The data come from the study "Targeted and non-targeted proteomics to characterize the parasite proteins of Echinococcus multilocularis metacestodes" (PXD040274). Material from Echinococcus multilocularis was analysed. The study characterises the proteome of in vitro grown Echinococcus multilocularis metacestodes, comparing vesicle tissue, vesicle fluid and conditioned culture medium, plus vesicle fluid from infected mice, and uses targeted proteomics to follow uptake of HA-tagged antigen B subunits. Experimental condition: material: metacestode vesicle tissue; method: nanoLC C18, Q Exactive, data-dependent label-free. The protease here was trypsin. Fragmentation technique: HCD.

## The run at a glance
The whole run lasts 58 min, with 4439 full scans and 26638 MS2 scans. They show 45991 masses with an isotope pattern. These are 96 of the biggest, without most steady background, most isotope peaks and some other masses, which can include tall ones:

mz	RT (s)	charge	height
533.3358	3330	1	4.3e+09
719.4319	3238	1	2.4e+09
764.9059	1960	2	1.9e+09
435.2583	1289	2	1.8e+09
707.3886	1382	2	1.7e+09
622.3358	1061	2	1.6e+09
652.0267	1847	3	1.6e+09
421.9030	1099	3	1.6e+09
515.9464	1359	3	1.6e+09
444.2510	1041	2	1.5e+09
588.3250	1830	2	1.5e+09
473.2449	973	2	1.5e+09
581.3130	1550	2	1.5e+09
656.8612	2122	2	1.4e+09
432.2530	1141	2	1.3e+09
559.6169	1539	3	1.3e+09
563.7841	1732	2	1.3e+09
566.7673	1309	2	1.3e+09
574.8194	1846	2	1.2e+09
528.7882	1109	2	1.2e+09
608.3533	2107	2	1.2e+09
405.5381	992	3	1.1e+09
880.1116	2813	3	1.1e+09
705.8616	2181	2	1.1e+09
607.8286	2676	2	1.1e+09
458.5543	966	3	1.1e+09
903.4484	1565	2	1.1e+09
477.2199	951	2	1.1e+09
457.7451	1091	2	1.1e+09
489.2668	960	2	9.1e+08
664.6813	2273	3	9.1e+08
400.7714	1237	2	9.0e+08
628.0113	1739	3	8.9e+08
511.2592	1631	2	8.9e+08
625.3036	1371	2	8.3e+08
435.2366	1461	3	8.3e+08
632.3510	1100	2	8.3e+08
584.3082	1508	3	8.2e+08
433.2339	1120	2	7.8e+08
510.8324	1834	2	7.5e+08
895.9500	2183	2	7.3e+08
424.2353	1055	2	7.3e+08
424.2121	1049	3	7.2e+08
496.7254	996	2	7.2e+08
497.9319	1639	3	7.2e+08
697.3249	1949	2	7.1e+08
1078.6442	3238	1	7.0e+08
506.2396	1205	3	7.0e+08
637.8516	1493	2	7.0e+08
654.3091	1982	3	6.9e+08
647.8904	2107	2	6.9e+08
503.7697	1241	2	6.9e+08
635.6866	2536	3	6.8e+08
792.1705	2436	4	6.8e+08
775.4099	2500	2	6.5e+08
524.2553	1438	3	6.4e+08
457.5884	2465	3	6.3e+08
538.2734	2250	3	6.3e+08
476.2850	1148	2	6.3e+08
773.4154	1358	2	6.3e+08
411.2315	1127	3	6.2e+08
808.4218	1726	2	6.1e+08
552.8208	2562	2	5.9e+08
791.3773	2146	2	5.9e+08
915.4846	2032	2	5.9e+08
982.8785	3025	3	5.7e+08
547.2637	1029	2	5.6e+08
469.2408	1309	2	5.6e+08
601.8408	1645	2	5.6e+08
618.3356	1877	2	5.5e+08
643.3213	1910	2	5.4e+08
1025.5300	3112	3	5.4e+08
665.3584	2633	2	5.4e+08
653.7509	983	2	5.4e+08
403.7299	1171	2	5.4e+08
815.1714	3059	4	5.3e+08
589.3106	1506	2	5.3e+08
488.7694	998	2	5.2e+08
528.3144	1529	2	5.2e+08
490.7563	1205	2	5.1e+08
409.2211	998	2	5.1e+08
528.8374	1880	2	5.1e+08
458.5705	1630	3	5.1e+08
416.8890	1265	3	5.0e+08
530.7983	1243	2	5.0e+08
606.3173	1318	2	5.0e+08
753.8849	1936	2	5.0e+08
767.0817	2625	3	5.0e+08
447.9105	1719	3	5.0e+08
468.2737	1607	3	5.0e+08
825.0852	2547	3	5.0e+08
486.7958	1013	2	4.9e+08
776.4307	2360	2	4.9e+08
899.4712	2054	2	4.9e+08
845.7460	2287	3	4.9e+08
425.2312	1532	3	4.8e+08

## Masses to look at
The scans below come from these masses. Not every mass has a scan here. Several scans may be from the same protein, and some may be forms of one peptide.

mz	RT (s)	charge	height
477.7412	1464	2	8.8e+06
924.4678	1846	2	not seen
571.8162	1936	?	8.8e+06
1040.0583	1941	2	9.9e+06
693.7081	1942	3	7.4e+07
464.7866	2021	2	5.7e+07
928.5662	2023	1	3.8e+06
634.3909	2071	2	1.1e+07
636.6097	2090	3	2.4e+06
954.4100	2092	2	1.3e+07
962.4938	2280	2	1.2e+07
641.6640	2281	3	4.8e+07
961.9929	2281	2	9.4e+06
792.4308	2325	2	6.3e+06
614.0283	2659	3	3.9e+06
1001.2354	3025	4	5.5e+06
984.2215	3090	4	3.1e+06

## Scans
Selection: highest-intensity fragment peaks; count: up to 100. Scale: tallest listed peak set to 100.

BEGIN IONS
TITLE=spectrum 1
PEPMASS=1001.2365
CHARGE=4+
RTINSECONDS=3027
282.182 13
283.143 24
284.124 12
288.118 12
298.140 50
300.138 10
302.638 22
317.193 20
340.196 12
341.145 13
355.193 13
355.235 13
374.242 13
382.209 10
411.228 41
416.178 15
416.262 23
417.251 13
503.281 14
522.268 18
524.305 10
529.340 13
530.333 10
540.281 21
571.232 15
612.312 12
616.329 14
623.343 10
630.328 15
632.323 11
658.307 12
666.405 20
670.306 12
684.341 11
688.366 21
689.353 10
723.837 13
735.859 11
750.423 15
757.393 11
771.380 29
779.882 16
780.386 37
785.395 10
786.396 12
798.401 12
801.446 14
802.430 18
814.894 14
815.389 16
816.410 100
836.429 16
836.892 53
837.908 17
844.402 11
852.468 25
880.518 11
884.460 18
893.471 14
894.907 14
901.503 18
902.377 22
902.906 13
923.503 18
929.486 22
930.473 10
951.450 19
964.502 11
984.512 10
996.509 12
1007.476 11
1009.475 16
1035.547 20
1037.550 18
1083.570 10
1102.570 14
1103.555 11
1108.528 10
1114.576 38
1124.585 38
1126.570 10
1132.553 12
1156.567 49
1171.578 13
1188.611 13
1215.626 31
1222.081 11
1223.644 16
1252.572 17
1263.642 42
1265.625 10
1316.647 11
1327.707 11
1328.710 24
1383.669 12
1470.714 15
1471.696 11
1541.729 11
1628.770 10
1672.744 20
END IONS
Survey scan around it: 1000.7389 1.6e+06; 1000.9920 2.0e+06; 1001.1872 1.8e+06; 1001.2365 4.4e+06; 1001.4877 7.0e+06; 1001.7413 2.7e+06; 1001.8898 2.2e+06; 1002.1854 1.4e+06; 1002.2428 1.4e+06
Marked peaks: [(288.12, "internal-TGE"), (298.14, "internal-PAE"), (300.14, "internal-MPA"), (317.19, "y_3"), (355.24, "b_3"), (416.18, "internal-TGEQ"), (416.26, "y_4"), (524.31, "internal-PAEIL"), (529.34, "y_5"), (666.41, "y_6"), (684.34, "internal-PAEILC[+57.0215]"), (735.86, "y_14^2"), (771.38, "y_15^2"), (785.40, "b_6-NH3"), (786.40, "b_6-NH3 isotope"), (802.43, "b_6"), (814.89, "y_16^2"), (815.39, "y_16^2 isotope"), (852.47, "y_8"), (884.46, "b_7-NH3"), (894.91, "y_17^2"), (901.50, "b_7"), (923.50, "y_9"), (951.45, "y_18^2"), (1037.55, "y_10"), (1124.59, "y_11"), (1156.57, "y_22^2"), (1171.58, "b_10-NH3"), (1188.61, "b_10"), (1222.08, "y_23^2"), (1223.64, "y_12"), (1316.65, "b_11"), (1383.67, "y_13"), (1470.71, "y_14"), (1471.70, "y_27^2"), (1541.73, "y_15"), (1628.77, "y_16")]
ID: LQLWNFVTGEQLEMPAEILC[+57.0215]SASC[+57.0215]VSNAGEHIVAAR via the M+1 peak - moderate, 80%; else LQLWNFVTGEQ[+0.9840]LEMPAEILC[+57.0215]SASC[+57.0215]VSNAGEHIVAAR - very low, 15%
Either deamidation, or the instrument picked a heavier isotope.

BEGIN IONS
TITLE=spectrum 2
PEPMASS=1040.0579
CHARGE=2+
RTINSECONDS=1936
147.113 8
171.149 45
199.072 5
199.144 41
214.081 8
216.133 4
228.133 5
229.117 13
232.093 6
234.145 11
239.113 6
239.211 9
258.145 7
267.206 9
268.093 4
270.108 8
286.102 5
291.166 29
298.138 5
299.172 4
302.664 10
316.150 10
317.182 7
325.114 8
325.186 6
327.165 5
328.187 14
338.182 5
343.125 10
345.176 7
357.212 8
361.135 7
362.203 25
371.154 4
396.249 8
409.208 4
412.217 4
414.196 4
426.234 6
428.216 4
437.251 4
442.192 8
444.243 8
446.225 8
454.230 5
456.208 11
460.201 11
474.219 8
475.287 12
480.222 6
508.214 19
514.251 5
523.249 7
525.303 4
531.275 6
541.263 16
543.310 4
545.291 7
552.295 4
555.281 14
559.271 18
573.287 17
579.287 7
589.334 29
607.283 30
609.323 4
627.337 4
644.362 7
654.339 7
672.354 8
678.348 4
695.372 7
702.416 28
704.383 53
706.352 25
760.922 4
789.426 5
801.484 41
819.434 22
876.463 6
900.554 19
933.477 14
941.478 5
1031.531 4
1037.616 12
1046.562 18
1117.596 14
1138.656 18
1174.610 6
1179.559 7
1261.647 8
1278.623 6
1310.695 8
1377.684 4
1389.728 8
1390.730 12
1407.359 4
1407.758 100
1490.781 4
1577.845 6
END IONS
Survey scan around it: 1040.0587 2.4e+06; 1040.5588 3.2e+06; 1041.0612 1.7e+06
Marked peaks: [(147.11, "y_1"), (171.15, "a_2"), (199.14, "b_2"), (214.08, "internal-SSG-H2O"), (216.13, "y_2-H2O"), (228.13, "internal-IN"), (229.12, "internal-VE"), (232.09, "internal-SSG"), (234.15, "y_2"), (239.11, "internal-TH"), (258.15, "internal-SGL"), (270.11, "internal-PGD"), (291.17, "y_3"), (298.14, "internal-VES-H2O"), (299.17, "internal-NLA"), (316.15, "internal-VES"), (325.19, "internal-GLPG"), (328.19, "b_3"), (338.18, "internal-THV"), (345.18, "y_4-NH3"), (361.14, "internal-ESSG"), (362.20, "y_4"), (371.15, "internal-PGDT"), (437.25, "internal-THVV"), (475.29, "y_5"), (508.21, "internal-PGDTH"), (531.28, "a_6"), (541.26, "b_6-H2O"), (559.27, "b_6"), (589.33, "y_6"), (607.28, "internal-PGDTHV"), (627.34, "y_12^2"), (644.36, "a_7"), (654.34, "b_7-H2O"), (672.35, "b_7"), (695.37, "y_14-H2O^2"), (702.42, "y_7"), (704.38, "y_14^2"), (760.92, "y_15^2"), (789.43, "y_16^2"), (801.48, "y_8"), (876.46, "y_18^2"), (900.55, "y_9"), (1031.53, "precursor-NH3^2"), (1037.62, "y_10"), (1138.66, "y_11"), (1179.56, "b_12"), (1278.62, "b_13"), (1310.70, "y_13"), (1377.68, "b_14"), (1389.73, "y_14-H2O"), (1390.73, "y_14-NH3"), (1407.76, "y_14"), (1490.78, "b_15"), (1577.85, "y_16")]
ID: VVESSGLPGDTHVVINLAGSK - very high, 99%

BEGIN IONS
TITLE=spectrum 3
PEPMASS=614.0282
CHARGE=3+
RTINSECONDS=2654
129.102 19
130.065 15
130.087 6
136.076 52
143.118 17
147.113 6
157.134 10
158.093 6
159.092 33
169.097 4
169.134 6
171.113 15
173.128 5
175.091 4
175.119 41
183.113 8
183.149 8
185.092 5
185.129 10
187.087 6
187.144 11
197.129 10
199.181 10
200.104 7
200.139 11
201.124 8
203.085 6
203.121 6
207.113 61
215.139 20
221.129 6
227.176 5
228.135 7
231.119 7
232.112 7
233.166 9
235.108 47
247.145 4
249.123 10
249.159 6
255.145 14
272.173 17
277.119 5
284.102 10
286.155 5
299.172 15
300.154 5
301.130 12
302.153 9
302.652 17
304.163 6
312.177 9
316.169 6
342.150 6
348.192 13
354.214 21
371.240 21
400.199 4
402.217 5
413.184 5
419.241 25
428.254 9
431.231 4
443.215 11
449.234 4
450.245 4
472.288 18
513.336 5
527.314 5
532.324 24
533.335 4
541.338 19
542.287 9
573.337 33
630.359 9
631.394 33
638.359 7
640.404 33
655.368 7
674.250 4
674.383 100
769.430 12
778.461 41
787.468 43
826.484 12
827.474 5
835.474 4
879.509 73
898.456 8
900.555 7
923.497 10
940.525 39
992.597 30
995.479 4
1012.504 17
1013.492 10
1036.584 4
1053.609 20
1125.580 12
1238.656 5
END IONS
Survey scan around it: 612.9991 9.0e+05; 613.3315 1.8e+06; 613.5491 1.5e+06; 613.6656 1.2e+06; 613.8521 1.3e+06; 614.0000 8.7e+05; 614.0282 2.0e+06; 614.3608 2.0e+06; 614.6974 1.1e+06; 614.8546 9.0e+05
Marked peaks: [(158.09, "y_1-NH3"), (159.09, "immonium W"), (169.10, "b_2-NH3"), (175.12, "y_1"), (228.14, "y_4-NH3^2"), (300.15, "internal-GEL"), (354.21, "y_3-NH3"), (371.24, "y_3"), (400.20, "internal-VWN"), (428.25, "b_4"), (472.29, "y_4"), (527.31, "b_9^2"), (541.34, "b_5"), (573.34, "y_5"), (640.40, "b_6"), (674.38, "y_6"), (787.47, "y_7"), (826.48, "b_7"), (900.56, "y_8"), (923.50, "b_8-NH3"), (940.53, "b_8"), (1036.58, "b_9-NH3"), (1053.61, "b_9")]
ID: KGELIVWNLLTTTPVR - very high, 98%

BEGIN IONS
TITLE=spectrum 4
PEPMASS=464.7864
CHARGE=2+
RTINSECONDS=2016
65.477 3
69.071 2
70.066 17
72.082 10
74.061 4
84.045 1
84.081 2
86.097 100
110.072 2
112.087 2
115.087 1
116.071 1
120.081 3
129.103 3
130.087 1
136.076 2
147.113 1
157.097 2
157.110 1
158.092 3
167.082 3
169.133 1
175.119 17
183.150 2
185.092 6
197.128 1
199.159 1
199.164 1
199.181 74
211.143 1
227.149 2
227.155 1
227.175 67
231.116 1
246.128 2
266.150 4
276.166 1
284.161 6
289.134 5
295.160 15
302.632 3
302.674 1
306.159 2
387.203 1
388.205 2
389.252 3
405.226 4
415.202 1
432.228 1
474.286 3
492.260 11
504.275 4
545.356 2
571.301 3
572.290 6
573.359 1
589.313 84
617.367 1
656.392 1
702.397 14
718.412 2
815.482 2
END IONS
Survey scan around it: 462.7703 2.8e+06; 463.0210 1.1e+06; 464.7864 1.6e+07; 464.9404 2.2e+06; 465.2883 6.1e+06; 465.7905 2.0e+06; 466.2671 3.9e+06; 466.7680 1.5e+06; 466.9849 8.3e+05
Marked peaks: [(70.07, "immonium P"), (72.08, "immonium V"), (86.10, "immonium L/I"), (112.09, "immonium R-NH3"), (157.10, "internal-PS-CO"), (157.11, "y_1-H2O"), (158.09, "y_1-NH3"), (167.08, "internal-PS-H2O"), (175.12, "y_1"), (183.15, "internal-IP-CO"), (185.09, "internal-PS"), (199.18, "a_2"), (211.14, "internal-IP"), (227.18, "b_2"), (231.12, "internal-VM"), (266.15, "internal-PSV-H2O"), (284.16, "internal-PSV"), (289.13, "y_2-NH3"), (295.16, "y_5^2"), (306.16, "y_2"), (388.21, "y_3-NH3"), (405.23, "y_3"), (415.20, "internal-PSVM"), (492.26, "y_4"), (571.30, "y_5-H2O"), (572.29, "y_5-NH3"), (589.31, "y_5"), (702.40, "y_6"), (815.48, "y_7")]
ID: LLIPSVMR - very high, 99%
Likely interfering peptide: RLFGVTTLDITR, 3+, precursor 464.61. Ions: y_2 276.17, y_3 389.25, b_4 474.29, y_4 504.28, y_6 718.41

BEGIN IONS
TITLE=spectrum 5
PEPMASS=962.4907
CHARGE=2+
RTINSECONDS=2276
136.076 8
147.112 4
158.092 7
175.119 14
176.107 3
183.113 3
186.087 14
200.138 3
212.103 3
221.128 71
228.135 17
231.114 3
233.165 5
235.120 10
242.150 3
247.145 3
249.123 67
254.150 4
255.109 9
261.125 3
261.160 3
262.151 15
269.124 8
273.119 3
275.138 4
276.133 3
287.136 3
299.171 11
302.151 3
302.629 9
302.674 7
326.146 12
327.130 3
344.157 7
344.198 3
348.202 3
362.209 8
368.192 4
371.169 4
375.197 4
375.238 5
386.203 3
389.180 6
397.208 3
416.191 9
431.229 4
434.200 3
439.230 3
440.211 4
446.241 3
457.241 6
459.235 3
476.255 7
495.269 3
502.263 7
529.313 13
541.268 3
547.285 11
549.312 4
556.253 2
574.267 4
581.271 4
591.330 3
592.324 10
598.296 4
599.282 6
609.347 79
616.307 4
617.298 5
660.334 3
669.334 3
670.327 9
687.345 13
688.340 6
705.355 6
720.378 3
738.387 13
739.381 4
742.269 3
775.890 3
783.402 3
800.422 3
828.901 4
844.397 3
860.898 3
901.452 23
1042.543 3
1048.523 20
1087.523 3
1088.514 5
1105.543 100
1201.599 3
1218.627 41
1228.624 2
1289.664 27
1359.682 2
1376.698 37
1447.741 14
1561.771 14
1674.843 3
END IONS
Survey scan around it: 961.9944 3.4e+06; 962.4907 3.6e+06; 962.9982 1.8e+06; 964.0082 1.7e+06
Marked peaks: [(136.08, "immonium Y"), (158.09, "y_1-NH3"), (175.12, "y_1"), (186.09, "internal-NA"), (200.14, "internal-IN-CO"), (221.13, "a_2"), (228.14, "internal-IN"), (231.11, "b_2-H2O"), (233.17, "internal-FI-CO"), (235.12, "internal-PH"), (242.15, "internal-AIG"), (249.12, "b_2"), (255.11, "internal-NAS-H2O"), (261.16, "internal-FI"), (262.15, "y_2"), (273.12, "internal-NAS"), (299.17, "internal-INA"), (344.16, "internal-NASA"), (344.20, "b_3-H2O"), (348.20, "internal-PHL"), (362.21, "b_3"), (375.24, "y_3"), (386.20, "internal-INAS"), (446.24, "internal-FINA"), (476.26, "b_4"), (495.27, "y_4-NH3"), (547.29, "b_5"), (591.33, "y_5-H2O"), (592.32, "y_5-NH3"), (609.35, "y_5"), (616.31, "b_6-H2O"), (617.30, "b_6-NH3"), (687.35, "b_7-H2O"), (705.36, "b_7"), (720.38, "y_6-H2O"), (738.39, "y_6"), (800.42, "b_8-H2O"), (901.45, "y_7"), (1048.52, "y_8"), (1087.52, "y_9-H2O"), (1088.51, "y_9-NH3"), (1105.54, "y_9"), (1201.60, "y_10-NH3"), (1218.63, "y_10"), (1289.66, "y_11"), (1359.68, "y_12-NH3"), (1376.70, "y_12"), (1447.74, "y_13"), (1561.77, "y_14"), (1674.84, "y_15")]
ID: TFINASAIGFYEPHLSR via the M+1 peak - very high, 99%

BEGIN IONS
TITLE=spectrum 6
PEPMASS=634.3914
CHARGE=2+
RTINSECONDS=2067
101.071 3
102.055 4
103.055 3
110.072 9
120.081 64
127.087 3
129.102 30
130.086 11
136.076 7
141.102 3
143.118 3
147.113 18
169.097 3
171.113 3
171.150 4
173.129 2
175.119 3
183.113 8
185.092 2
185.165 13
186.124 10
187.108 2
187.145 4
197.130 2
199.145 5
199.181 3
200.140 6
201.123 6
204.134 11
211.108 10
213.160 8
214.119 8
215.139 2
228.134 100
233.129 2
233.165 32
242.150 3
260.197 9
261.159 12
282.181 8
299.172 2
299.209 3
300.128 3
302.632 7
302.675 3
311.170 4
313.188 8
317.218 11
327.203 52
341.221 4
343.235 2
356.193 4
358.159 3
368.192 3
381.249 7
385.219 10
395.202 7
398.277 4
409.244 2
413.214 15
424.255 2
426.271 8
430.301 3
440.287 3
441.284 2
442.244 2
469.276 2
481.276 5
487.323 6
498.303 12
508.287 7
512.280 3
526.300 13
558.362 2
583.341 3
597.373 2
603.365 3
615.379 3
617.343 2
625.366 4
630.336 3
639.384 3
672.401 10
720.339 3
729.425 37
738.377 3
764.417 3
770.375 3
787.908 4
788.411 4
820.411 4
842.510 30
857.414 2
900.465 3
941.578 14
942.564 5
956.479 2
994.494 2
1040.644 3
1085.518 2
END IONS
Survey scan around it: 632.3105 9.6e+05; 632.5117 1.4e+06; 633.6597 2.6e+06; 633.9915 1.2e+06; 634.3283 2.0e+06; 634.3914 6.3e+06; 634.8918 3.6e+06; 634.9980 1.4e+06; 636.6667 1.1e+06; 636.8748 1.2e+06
Marked peaks: [(129.10, "y_1-H2O"), (130.09, "y_1-NH3"), (143.12, "internal-IG-CO"), (147.11, "y_1"), (171.11, "internal-IG"), (171.15, "internal-VV-CO"), (185.17, "internal-VI-CO"), (186.12, "y_2-H2O"), (187.11, "y_2-NH3"), (199.15, "internal-VV"), (200.14, "a_2"), (204.13, "y_2"), (211.11, "b_2-NH3"), (213.16, "internal-VI"), (214.12, "internal-NV"), (228.13, "b_2"), (242.15, "internal-AGL"), (299.17, "internal-GAGL"), (299.21, "a_3"), (313.19, "internal-NVV"), (317.22, "y_3"), (327.20, "b_3"), (398.28, "a_4"), (409.24, "b_4-NH3"), (426.27, "b_4"), (430.30, "y_4"), (487.32, "y_5"), (558.36, "y_6"), (615.38, "y_7"), (672.40, "y_8"), (729.43, "y_9"), (842.51, "y_10"), (941.58, "y_11"), (1040.64, "y_12")]
ID: LNVVIGGGAGLIGK - very high, 99%

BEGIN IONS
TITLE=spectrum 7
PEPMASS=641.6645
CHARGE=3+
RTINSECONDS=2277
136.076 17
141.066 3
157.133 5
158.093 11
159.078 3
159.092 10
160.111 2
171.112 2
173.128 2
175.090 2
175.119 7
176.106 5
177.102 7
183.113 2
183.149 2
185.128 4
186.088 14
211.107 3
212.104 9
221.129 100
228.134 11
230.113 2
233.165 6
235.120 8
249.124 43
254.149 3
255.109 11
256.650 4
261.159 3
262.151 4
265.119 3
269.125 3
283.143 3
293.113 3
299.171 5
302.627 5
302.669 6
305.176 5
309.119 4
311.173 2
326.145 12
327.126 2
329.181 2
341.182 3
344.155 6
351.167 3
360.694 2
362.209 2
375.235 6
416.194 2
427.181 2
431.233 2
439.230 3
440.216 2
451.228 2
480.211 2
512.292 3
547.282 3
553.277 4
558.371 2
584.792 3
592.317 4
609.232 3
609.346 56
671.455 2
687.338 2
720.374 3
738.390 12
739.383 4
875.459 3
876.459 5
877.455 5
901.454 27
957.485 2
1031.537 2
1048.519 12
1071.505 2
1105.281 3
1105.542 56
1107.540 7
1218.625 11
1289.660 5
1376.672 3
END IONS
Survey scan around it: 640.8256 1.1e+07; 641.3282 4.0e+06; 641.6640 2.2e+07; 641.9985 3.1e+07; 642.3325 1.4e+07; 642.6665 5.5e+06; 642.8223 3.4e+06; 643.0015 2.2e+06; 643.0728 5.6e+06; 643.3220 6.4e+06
Marked peaks: [(136.08, "immonium Y"), (141.07, "internal-AS-H2O"), (157.13, "internal-AI-CO"), (158.09, "y_1-NH3"), (159.08, "internal-AS"), (171.11, "internal-IG"), (175.12, "y_1"), (185.13, "internal-AI"), (186.09, "internal-NA"), (212.10, "internal-ASA-H2O"), (221.13, "a_2"), (228.13, "internal-IN"), (230.11, "internal-ASA"), (233.17, "internal-FI-CO"), (235.12, "internal-PH"), (249.12, "b_2"), (256.65, "y_4^2"), (261.16, "internal-FI"), (262.15, "y_2"), (265.12, "internal-YE-CO"), (293.11, "internal-YE"), (299.17, "internal-INA"), (305.18, "y_5^2"), (329.18, "internal-SAIG"), (344.16, "internal-NASA"), (360.69, "y_6-H2O^2"), (362.21, "b_3"), (375.24, "y_3"), (451.23, "y_7^2"), (512.29, "y_4"), (547.28, "b_5"), (553.28, "y_9^2"), (592.32, "y_5-NH3"), (609.35, "y_5"), (687.34, "b_7-H2O"), (720.37, "y_6-H2O"), (738.39, "y_6"), (875.46, "b_9"), (901.45, "y_7"), (1048.52, "y_8"), (1105.54, "y_9"), (1218.63, "y_10"), (1289.66, "y_11")]
ID: TFINASAIGFYEPHLSR - very high, 99%

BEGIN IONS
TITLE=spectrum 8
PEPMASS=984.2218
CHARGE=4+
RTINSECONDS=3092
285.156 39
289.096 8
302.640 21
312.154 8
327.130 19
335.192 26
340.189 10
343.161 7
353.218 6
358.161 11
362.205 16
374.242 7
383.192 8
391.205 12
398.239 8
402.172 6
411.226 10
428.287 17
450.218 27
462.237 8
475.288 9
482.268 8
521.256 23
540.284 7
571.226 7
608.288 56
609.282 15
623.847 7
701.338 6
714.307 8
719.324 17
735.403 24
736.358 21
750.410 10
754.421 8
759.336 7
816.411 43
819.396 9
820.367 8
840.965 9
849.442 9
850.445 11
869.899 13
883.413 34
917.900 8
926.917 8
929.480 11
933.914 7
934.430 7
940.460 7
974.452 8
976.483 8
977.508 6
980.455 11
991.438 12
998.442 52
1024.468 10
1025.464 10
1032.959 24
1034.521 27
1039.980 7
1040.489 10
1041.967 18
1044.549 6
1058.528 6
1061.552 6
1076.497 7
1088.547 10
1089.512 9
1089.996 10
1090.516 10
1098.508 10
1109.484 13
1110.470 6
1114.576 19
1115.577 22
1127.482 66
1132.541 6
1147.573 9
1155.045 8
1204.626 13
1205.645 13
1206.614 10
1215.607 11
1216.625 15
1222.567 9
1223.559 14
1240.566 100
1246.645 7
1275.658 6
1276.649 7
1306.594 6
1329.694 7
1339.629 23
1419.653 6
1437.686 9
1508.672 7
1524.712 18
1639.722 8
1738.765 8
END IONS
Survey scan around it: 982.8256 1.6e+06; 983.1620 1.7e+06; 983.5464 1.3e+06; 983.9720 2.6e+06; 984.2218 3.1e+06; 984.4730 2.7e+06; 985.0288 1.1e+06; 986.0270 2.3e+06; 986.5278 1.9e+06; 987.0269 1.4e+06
Marked peaks: [(285.16, "internal-VGQ"), (335.19, "y_3"), (343.16, "internal-NDL"), (358.16, "internal-DEL"), (398.24, "internal-LVGQ"), (450.22, "y_4"), (521.26, "y_5"), (608.29, "y_6"), (719.32, "y_7-NH3"), (736.36, "y_7"), (759.34, "b_7"), (820.37, "b_15^2"), (869.90, "b_16^2"), (883.41, "y_8"), (933.91, "b_17^2"), (991.44, "b_18^2"), (998.44, "y_9"), (1032.96, "b_19-H2O^2"), (1041.97, "b_19^2"), (1058.53, "y_29^3"), (1088.55, "y_20-H2O^2"), (1089.51, "b_20-H2O^2"), (1090.00, "b_20-NH3^2"), (1098.51, "b_20^2"), (1109.48, "y_10-H2O"), (1110.47, "y_10-NH3"), (1127.48, "y_10"), (1155.05, "b_21^2"), (1222.57, "y_11-H2O"), (1223.56, "y_11-NH3"), (1240.57, "y_11"), (1339.63, "y_12"), (1524.71, "y_14"), (1639.72, "b_15"), (1738.77, "b_16")]
ID: VMNGDELGC[+57.0215]NDLHLAVQDTLLVGQVIEDFQSADSTK via the M+2 peak - high, 90%; else VMNGDELGC[+57.0215]NDLHLAVQDTLLVGQ[+0.9840]VIEDFQSADSTK via the M+1 peak - very low, 5%
Either deamidation, or the instrument picked a heavier isotope.

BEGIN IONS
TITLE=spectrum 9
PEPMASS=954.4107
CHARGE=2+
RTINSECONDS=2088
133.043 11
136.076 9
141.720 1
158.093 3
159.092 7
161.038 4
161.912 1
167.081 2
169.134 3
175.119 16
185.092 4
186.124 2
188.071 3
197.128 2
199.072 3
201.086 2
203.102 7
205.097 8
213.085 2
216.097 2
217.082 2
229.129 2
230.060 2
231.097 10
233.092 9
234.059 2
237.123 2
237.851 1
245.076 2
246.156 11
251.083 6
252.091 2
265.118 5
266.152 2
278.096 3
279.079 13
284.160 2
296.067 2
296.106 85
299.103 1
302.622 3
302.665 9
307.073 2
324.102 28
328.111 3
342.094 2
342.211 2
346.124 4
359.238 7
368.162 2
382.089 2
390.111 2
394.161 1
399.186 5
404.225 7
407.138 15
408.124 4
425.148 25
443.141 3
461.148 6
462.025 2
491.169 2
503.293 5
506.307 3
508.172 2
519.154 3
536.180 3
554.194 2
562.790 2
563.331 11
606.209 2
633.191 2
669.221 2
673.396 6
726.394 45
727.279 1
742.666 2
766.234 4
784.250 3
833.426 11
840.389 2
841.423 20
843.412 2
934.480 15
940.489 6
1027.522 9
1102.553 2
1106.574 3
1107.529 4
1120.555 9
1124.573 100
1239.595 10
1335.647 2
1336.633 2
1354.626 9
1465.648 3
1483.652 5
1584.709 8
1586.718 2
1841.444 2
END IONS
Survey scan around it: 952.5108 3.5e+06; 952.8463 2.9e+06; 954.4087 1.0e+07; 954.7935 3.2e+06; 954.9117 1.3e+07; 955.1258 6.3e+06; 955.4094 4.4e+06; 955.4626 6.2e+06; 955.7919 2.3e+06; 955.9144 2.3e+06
Marked peaks: [(133.04, "a_1"), (136.08, "immonium Y"), (158.09, "y_1-NH3"), (167.08, "internal-PS-H2O"), (175.12, "y_1"), (185.09, "internal-PS"), (203.10, "internal-TE-CO"), (205.10, "internal-GF"), (213.09, "internal-DP"), (217.08, "internal-ED-CO"), (229.13, "y_2-NH3"), (231.10, "internal-TE"), (237.12, "internal-YT-CO"), (245.08, "internal-ED"), (246.16, "y_2"), (265.12, "internal-YT"), (266.15, "internal-PSV-H2O"), (284.16, "internal-PSV"), (296.11, "a_2"), (324.10, "b_2"), (342.21, "y_3-NH3"), (346.12, "internal-TED"), (359.24, "y_3"), (368.16, "internal-YGF"), (394.16, "internal-YTE"), (399.19, "internal-DPSV"), (407.14, "b_3-H2O"), (425.15, "b_3"), (461.15, "internal-TEDD"), (506.31, "y_4"), (536.18, "b_4-H2O"), (554.19, "b_4"), (562.79, "y_10^2"), (563.33, "y_5"), (669.22, "b_5"), (726.39, "y_6"), (766.23, "b_6-H2O"), (784.25, "b_6"), (841.42, "y_7"), (940.49, "y_8"), (1027.52, "y_9"), (1106.57, "y_10-H2O"), (1124.57, "y_10"), (1239.60, "y_11"), (1354.63, "y_12"), (1465.65, "y_13-H2O"), (1584.71, "y_14")]
ID: C[+57.0215]YTEDDPSVDYGFLAR - very high, 99%

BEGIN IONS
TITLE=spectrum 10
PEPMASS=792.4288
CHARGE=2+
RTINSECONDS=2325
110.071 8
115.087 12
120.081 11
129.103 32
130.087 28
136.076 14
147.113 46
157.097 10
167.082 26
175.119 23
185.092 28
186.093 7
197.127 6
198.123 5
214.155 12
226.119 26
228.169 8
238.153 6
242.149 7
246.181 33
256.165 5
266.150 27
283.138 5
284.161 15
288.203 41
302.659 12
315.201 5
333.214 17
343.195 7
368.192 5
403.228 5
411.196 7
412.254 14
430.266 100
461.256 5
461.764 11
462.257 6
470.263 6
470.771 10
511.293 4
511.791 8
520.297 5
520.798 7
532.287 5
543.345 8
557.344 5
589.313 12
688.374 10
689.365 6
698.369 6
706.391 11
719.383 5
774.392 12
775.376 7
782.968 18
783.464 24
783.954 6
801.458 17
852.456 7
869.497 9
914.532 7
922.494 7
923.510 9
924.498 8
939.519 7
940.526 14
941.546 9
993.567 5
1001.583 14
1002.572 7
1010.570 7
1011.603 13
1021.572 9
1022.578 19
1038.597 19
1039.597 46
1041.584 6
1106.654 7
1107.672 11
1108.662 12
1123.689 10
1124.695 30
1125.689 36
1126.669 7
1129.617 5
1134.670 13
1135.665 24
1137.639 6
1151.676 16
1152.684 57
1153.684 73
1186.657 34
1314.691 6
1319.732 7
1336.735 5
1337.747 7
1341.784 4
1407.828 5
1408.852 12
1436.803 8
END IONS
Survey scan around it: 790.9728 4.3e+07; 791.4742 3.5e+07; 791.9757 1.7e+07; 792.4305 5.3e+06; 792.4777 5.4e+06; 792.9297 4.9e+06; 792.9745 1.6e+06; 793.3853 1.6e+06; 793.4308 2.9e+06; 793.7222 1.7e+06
Marked peaks: [(175.12, "y_1"), (242.15, "a_3"), (288.20, "y_2"), (403.23, "y_3"), (589.31, "y_4"), (688.37, "y_5"), (706.39, "y_12^2"), (783.46, "y_6-H2O"), (801.46, "y_6"), (914.53, "y_7"), (1001.58, "y_8"), (1129.62, "y_9"), (1186.66, "y_10"), (1314.69, "y_11")]
ID: ATPQGQSILVWDLR - very high, 99%
Likely interfering peptide: QILDRLEAVIPSVK, 2+, precursor 790.97. Ions: y_1 147.11, y_2 246.18, y_3 333.21, y_4 430.27, b_4 470.26, y_5 543.35, b_8 939.52, b_9 1038.60, b_10 1151.68

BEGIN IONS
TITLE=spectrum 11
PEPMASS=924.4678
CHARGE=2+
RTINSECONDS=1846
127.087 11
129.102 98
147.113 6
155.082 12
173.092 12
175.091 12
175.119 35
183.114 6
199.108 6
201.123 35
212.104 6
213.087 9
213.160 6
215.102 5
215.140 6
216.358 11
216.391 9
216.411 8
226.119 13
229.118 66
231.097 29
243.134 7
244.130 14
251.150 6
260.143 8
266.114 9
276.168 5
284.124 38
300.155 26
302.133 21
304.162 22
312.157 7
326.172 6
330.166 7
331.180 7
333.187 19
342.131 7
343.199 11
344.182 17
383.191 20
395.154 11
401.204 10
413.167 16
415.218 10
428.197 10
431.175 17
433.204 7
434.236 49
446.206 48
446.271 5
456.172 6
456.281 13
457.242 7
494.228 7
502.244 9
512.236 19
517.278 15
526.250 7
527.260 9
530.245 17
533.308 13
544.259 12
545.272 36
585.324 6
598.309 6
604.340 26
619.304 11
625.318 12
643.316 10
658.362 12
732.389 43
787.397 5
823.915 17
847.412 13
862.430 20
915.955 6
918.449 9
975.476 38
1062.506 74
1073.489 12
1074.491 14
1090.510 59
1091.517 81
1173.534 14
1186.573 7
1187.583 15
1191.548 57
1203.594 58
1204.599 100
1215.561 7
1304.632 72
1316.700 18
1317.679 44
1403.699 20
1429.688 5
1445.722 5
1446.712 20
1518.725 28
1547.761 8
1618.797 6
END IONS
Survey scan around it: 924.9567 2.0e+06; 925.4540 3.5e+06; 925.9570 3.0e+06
Marked peaks: [(175.12, "y_1"), (201.12, "a_2"), (229.12, "b_2"), (276.17, "y_2"), (284.12, "internal-EAT-H2O"), (300.16, "b_3"), (302.13, "internal-EAT"), (326.17, "internal-TEI-H2O"), (333.19, "y_3"), (344.18, "internal-TEI"), (383.19, "b_4-H2O"), (401.20, "b_4"), (415.22, "internal-ATEI"), (431.18, "internal-EATE"), (434.24, "y_4"), (512.24, "b_5-H2O"), (530.25, "b_5"), (533.31, "y_5"), (604.34, "y_6"), (625.32, "b_6-H2O"), (862.43, "y_8"), (1073.49, "y_10-NH3"), (1074.49, "y_10-NH3 isotope"), (1090.51, "y_10"), (1091.52, "y_10 isotope"), (1186.57, "y_11-NH3"), (1187.58, "y_11-NH3 isotope"), (1203.59, "y_11"), (1204.60, "y_11 isotope"), (1445.72, "y_13")]
ID: VEATEILNNEEAVTGTR via the M+2 peak - very high, 99%

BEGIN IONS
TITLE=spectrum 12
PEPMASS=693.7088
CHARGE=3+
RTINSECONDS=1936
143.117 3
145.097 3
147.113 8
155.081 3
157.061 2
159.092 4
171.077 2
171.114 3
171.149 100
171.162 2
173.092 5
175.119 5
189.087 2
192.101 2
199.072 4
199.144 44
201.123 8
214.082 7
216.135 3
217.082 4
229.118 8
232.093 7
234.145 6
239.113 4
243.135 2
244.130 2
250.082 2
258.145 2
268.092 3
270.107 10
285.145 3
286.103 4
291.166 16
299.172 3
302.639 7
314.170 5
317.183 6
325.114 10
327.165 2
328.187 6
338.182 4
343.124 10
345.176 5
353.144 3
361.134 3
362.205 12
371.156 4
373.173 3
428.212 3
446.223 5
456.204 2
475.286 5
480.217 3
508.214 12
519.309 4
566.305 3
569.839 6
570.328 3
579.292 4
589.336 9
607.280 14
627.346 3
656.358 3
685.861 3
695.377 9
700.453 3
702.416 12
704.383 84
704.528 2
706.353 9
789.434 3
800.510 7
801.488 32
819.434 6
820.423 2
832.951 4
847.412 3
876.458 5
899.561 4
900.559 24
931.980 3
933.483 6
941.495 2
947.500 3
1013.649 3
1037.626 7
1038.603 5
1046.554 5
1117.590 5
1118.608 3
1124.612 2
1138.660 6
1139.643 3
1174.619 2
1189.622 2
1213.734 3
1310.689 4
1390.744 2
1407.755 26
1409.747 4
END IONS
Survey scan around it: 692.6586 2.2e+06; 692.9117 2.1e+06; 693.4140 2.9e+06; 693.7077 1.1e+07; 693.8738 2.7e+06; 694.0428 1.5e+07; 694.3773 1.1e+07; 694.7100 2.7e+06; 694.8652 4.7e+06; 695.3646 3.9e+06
Same neutral mass as scan 2, at another charge and at about the same time. Shared peaks include that scan's y_10, y_11, y_12^2, y_13, y_14, y_14^2, y_16^2 and y_18^2.
Marked peaks: [(143.12, "internal-GL-CO"), (147.11, "y_1"), (155.08, "internal-PG"), (171.11, "internal-GL"), (171.15, "a_2"), (173.09, "y_4-NH3^2"), (189.09, "internal-ES-CO"), (199.07, "internal-ES-H2O"), (199.14, "b_2"), (201.12, "internal-VE-CO"), (214.08, "internal-SSG-H2O"), (216.14, "y_2-H2O"), (217.08, "internal-ES"), (229.12, "internal-VE"), (232.09, "internal-SSG"), (234.15, "y_2"), (239.11, "internal-TH"), (258.15, "internal-SGL"), (270.11, "internal-PGD"), (291.17, "y_3"), (299.17, "internal-NLA"), (328.19, "b_3"), (338.18, "internal-THV"), (345.18, "y_4-NH3"), (361.13, "internal-ESSG"), (362.21, "y_4"), (371.16, "internal-PGDT"), (475.29, "y_5"), (508.21, "internal-PGDTH"), (519.31, "y_10^2"), (569.84, "y_11^2"), (589.34, "y_6"), (607.28, "internal-PGDTHV"), (627.35, "y_12^2"), (695.38, "y_14-H2O^2"), (702.42, "y_7"), (704.38, "y_14^2"), (789.43, "y_16^2"), (801.49, "y_8"), (832.95, "y_17^2"), (876.46, "y_18^2"), (900.56, "y_9"), (931.98, "y_19-H2O^2"), (1037.63, "y_10"), (1138.66, "y_11"), (1310.69, "y_13"), (1390.74, "y_14-NH3"), (1407.76, "y_14")]
ID: VVESSGLPGDTHVVINLAGSK - very high, 99%

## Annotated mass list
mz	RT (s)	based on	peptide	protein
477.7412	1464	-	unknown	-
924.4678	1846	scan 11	VEATEILNNEEAVTGTR via the M+2 peak	Neurogenic locus notch protein (A0A068XZS4)
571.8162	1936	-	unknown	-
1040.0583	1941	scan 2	VVESSGLPGDTHVVINLAGSK	Epimerase family protein sdr39u1 (A0A068Y435)
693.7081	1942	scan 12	VVESSGLPGDTHVVINLAGSK	Epimerase family protein sdr39u1 (A0A068Y435)
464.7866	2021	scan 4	LLIPSVMR	Epimerase family protein sdr39u1 (A0A068Y435)
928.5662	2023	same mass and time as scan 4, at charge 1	LLIPSVMR	Epimerase family protein sdr39u1 (A0A068Y435)
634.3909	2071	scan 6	LNVVIGGGAGLIGK	Epimerase family protein sdr39u1 (A0A068Y435)
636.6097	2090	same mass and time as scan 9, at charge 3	C[+57.0215]YTEDDPSVDYGFLAR	Epimerase family protein sdr39u1 (A0A068Y435)
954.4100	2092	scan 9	C[+57.0215]YTEDDPSVDYGFLAR	Epimerase family protein sdr39u1 (A0A068Y435)
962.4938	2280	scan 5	TFINASAIGFYEPHLSR via the M+1 peak	Epimerase family protein sdr39u1 (A0A068Y435)
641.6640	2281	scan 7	TFINASAIGFYEPHLSR	Epimerase family protein sdr39u1 (A0A068Y435)
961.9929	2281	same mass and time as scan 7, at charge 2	TFINASAIGFYEPHLSR	Epimerase family protein sdr39u1 (A0A068Y435)
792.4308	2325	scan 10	ATPQGQSILVWDLR	Neurogenic locus notch protein (A0A068XZS4)
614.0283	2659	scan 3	KGELIVWNLLTTTPVR	Neurogenic locus notch protein (A0A068XZS4)
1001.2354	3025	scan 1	LQLWNFVTGEQLEMPAEILC[+57.0215]SASC[+57.0215]VSNAGEHIVAAR via the M+1 peak (uncertain)	Neurogenic locus notch protein (A0A068XZS4)
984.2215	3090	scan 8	VMNGDELGC[+57.0215]NDLHLAVQDTLLVGQVIEDFQSADSTK via the M+2 peak	Neurogenic locus notch protein (A0A068XZS4)

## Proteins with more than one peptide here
- Scans 1, 3, 8, 10 and 11: 5 peptides of Neurogenic locus notch protein (EmuJ_000343000, A0A068XZS4). These scans cover residues 2692-2727, 2731-2780 and 2849-2881 of its 3057 residues.
- Scans 2, 4, 5, 6, 7, 9 and 12: 5 peptides of Epimerase family protein sdr39u1 (EmuJ_000708500, A0A068Y435). These scans cover residues 62-75, 105-125, 133-140 and 167-199 of its 374 residues.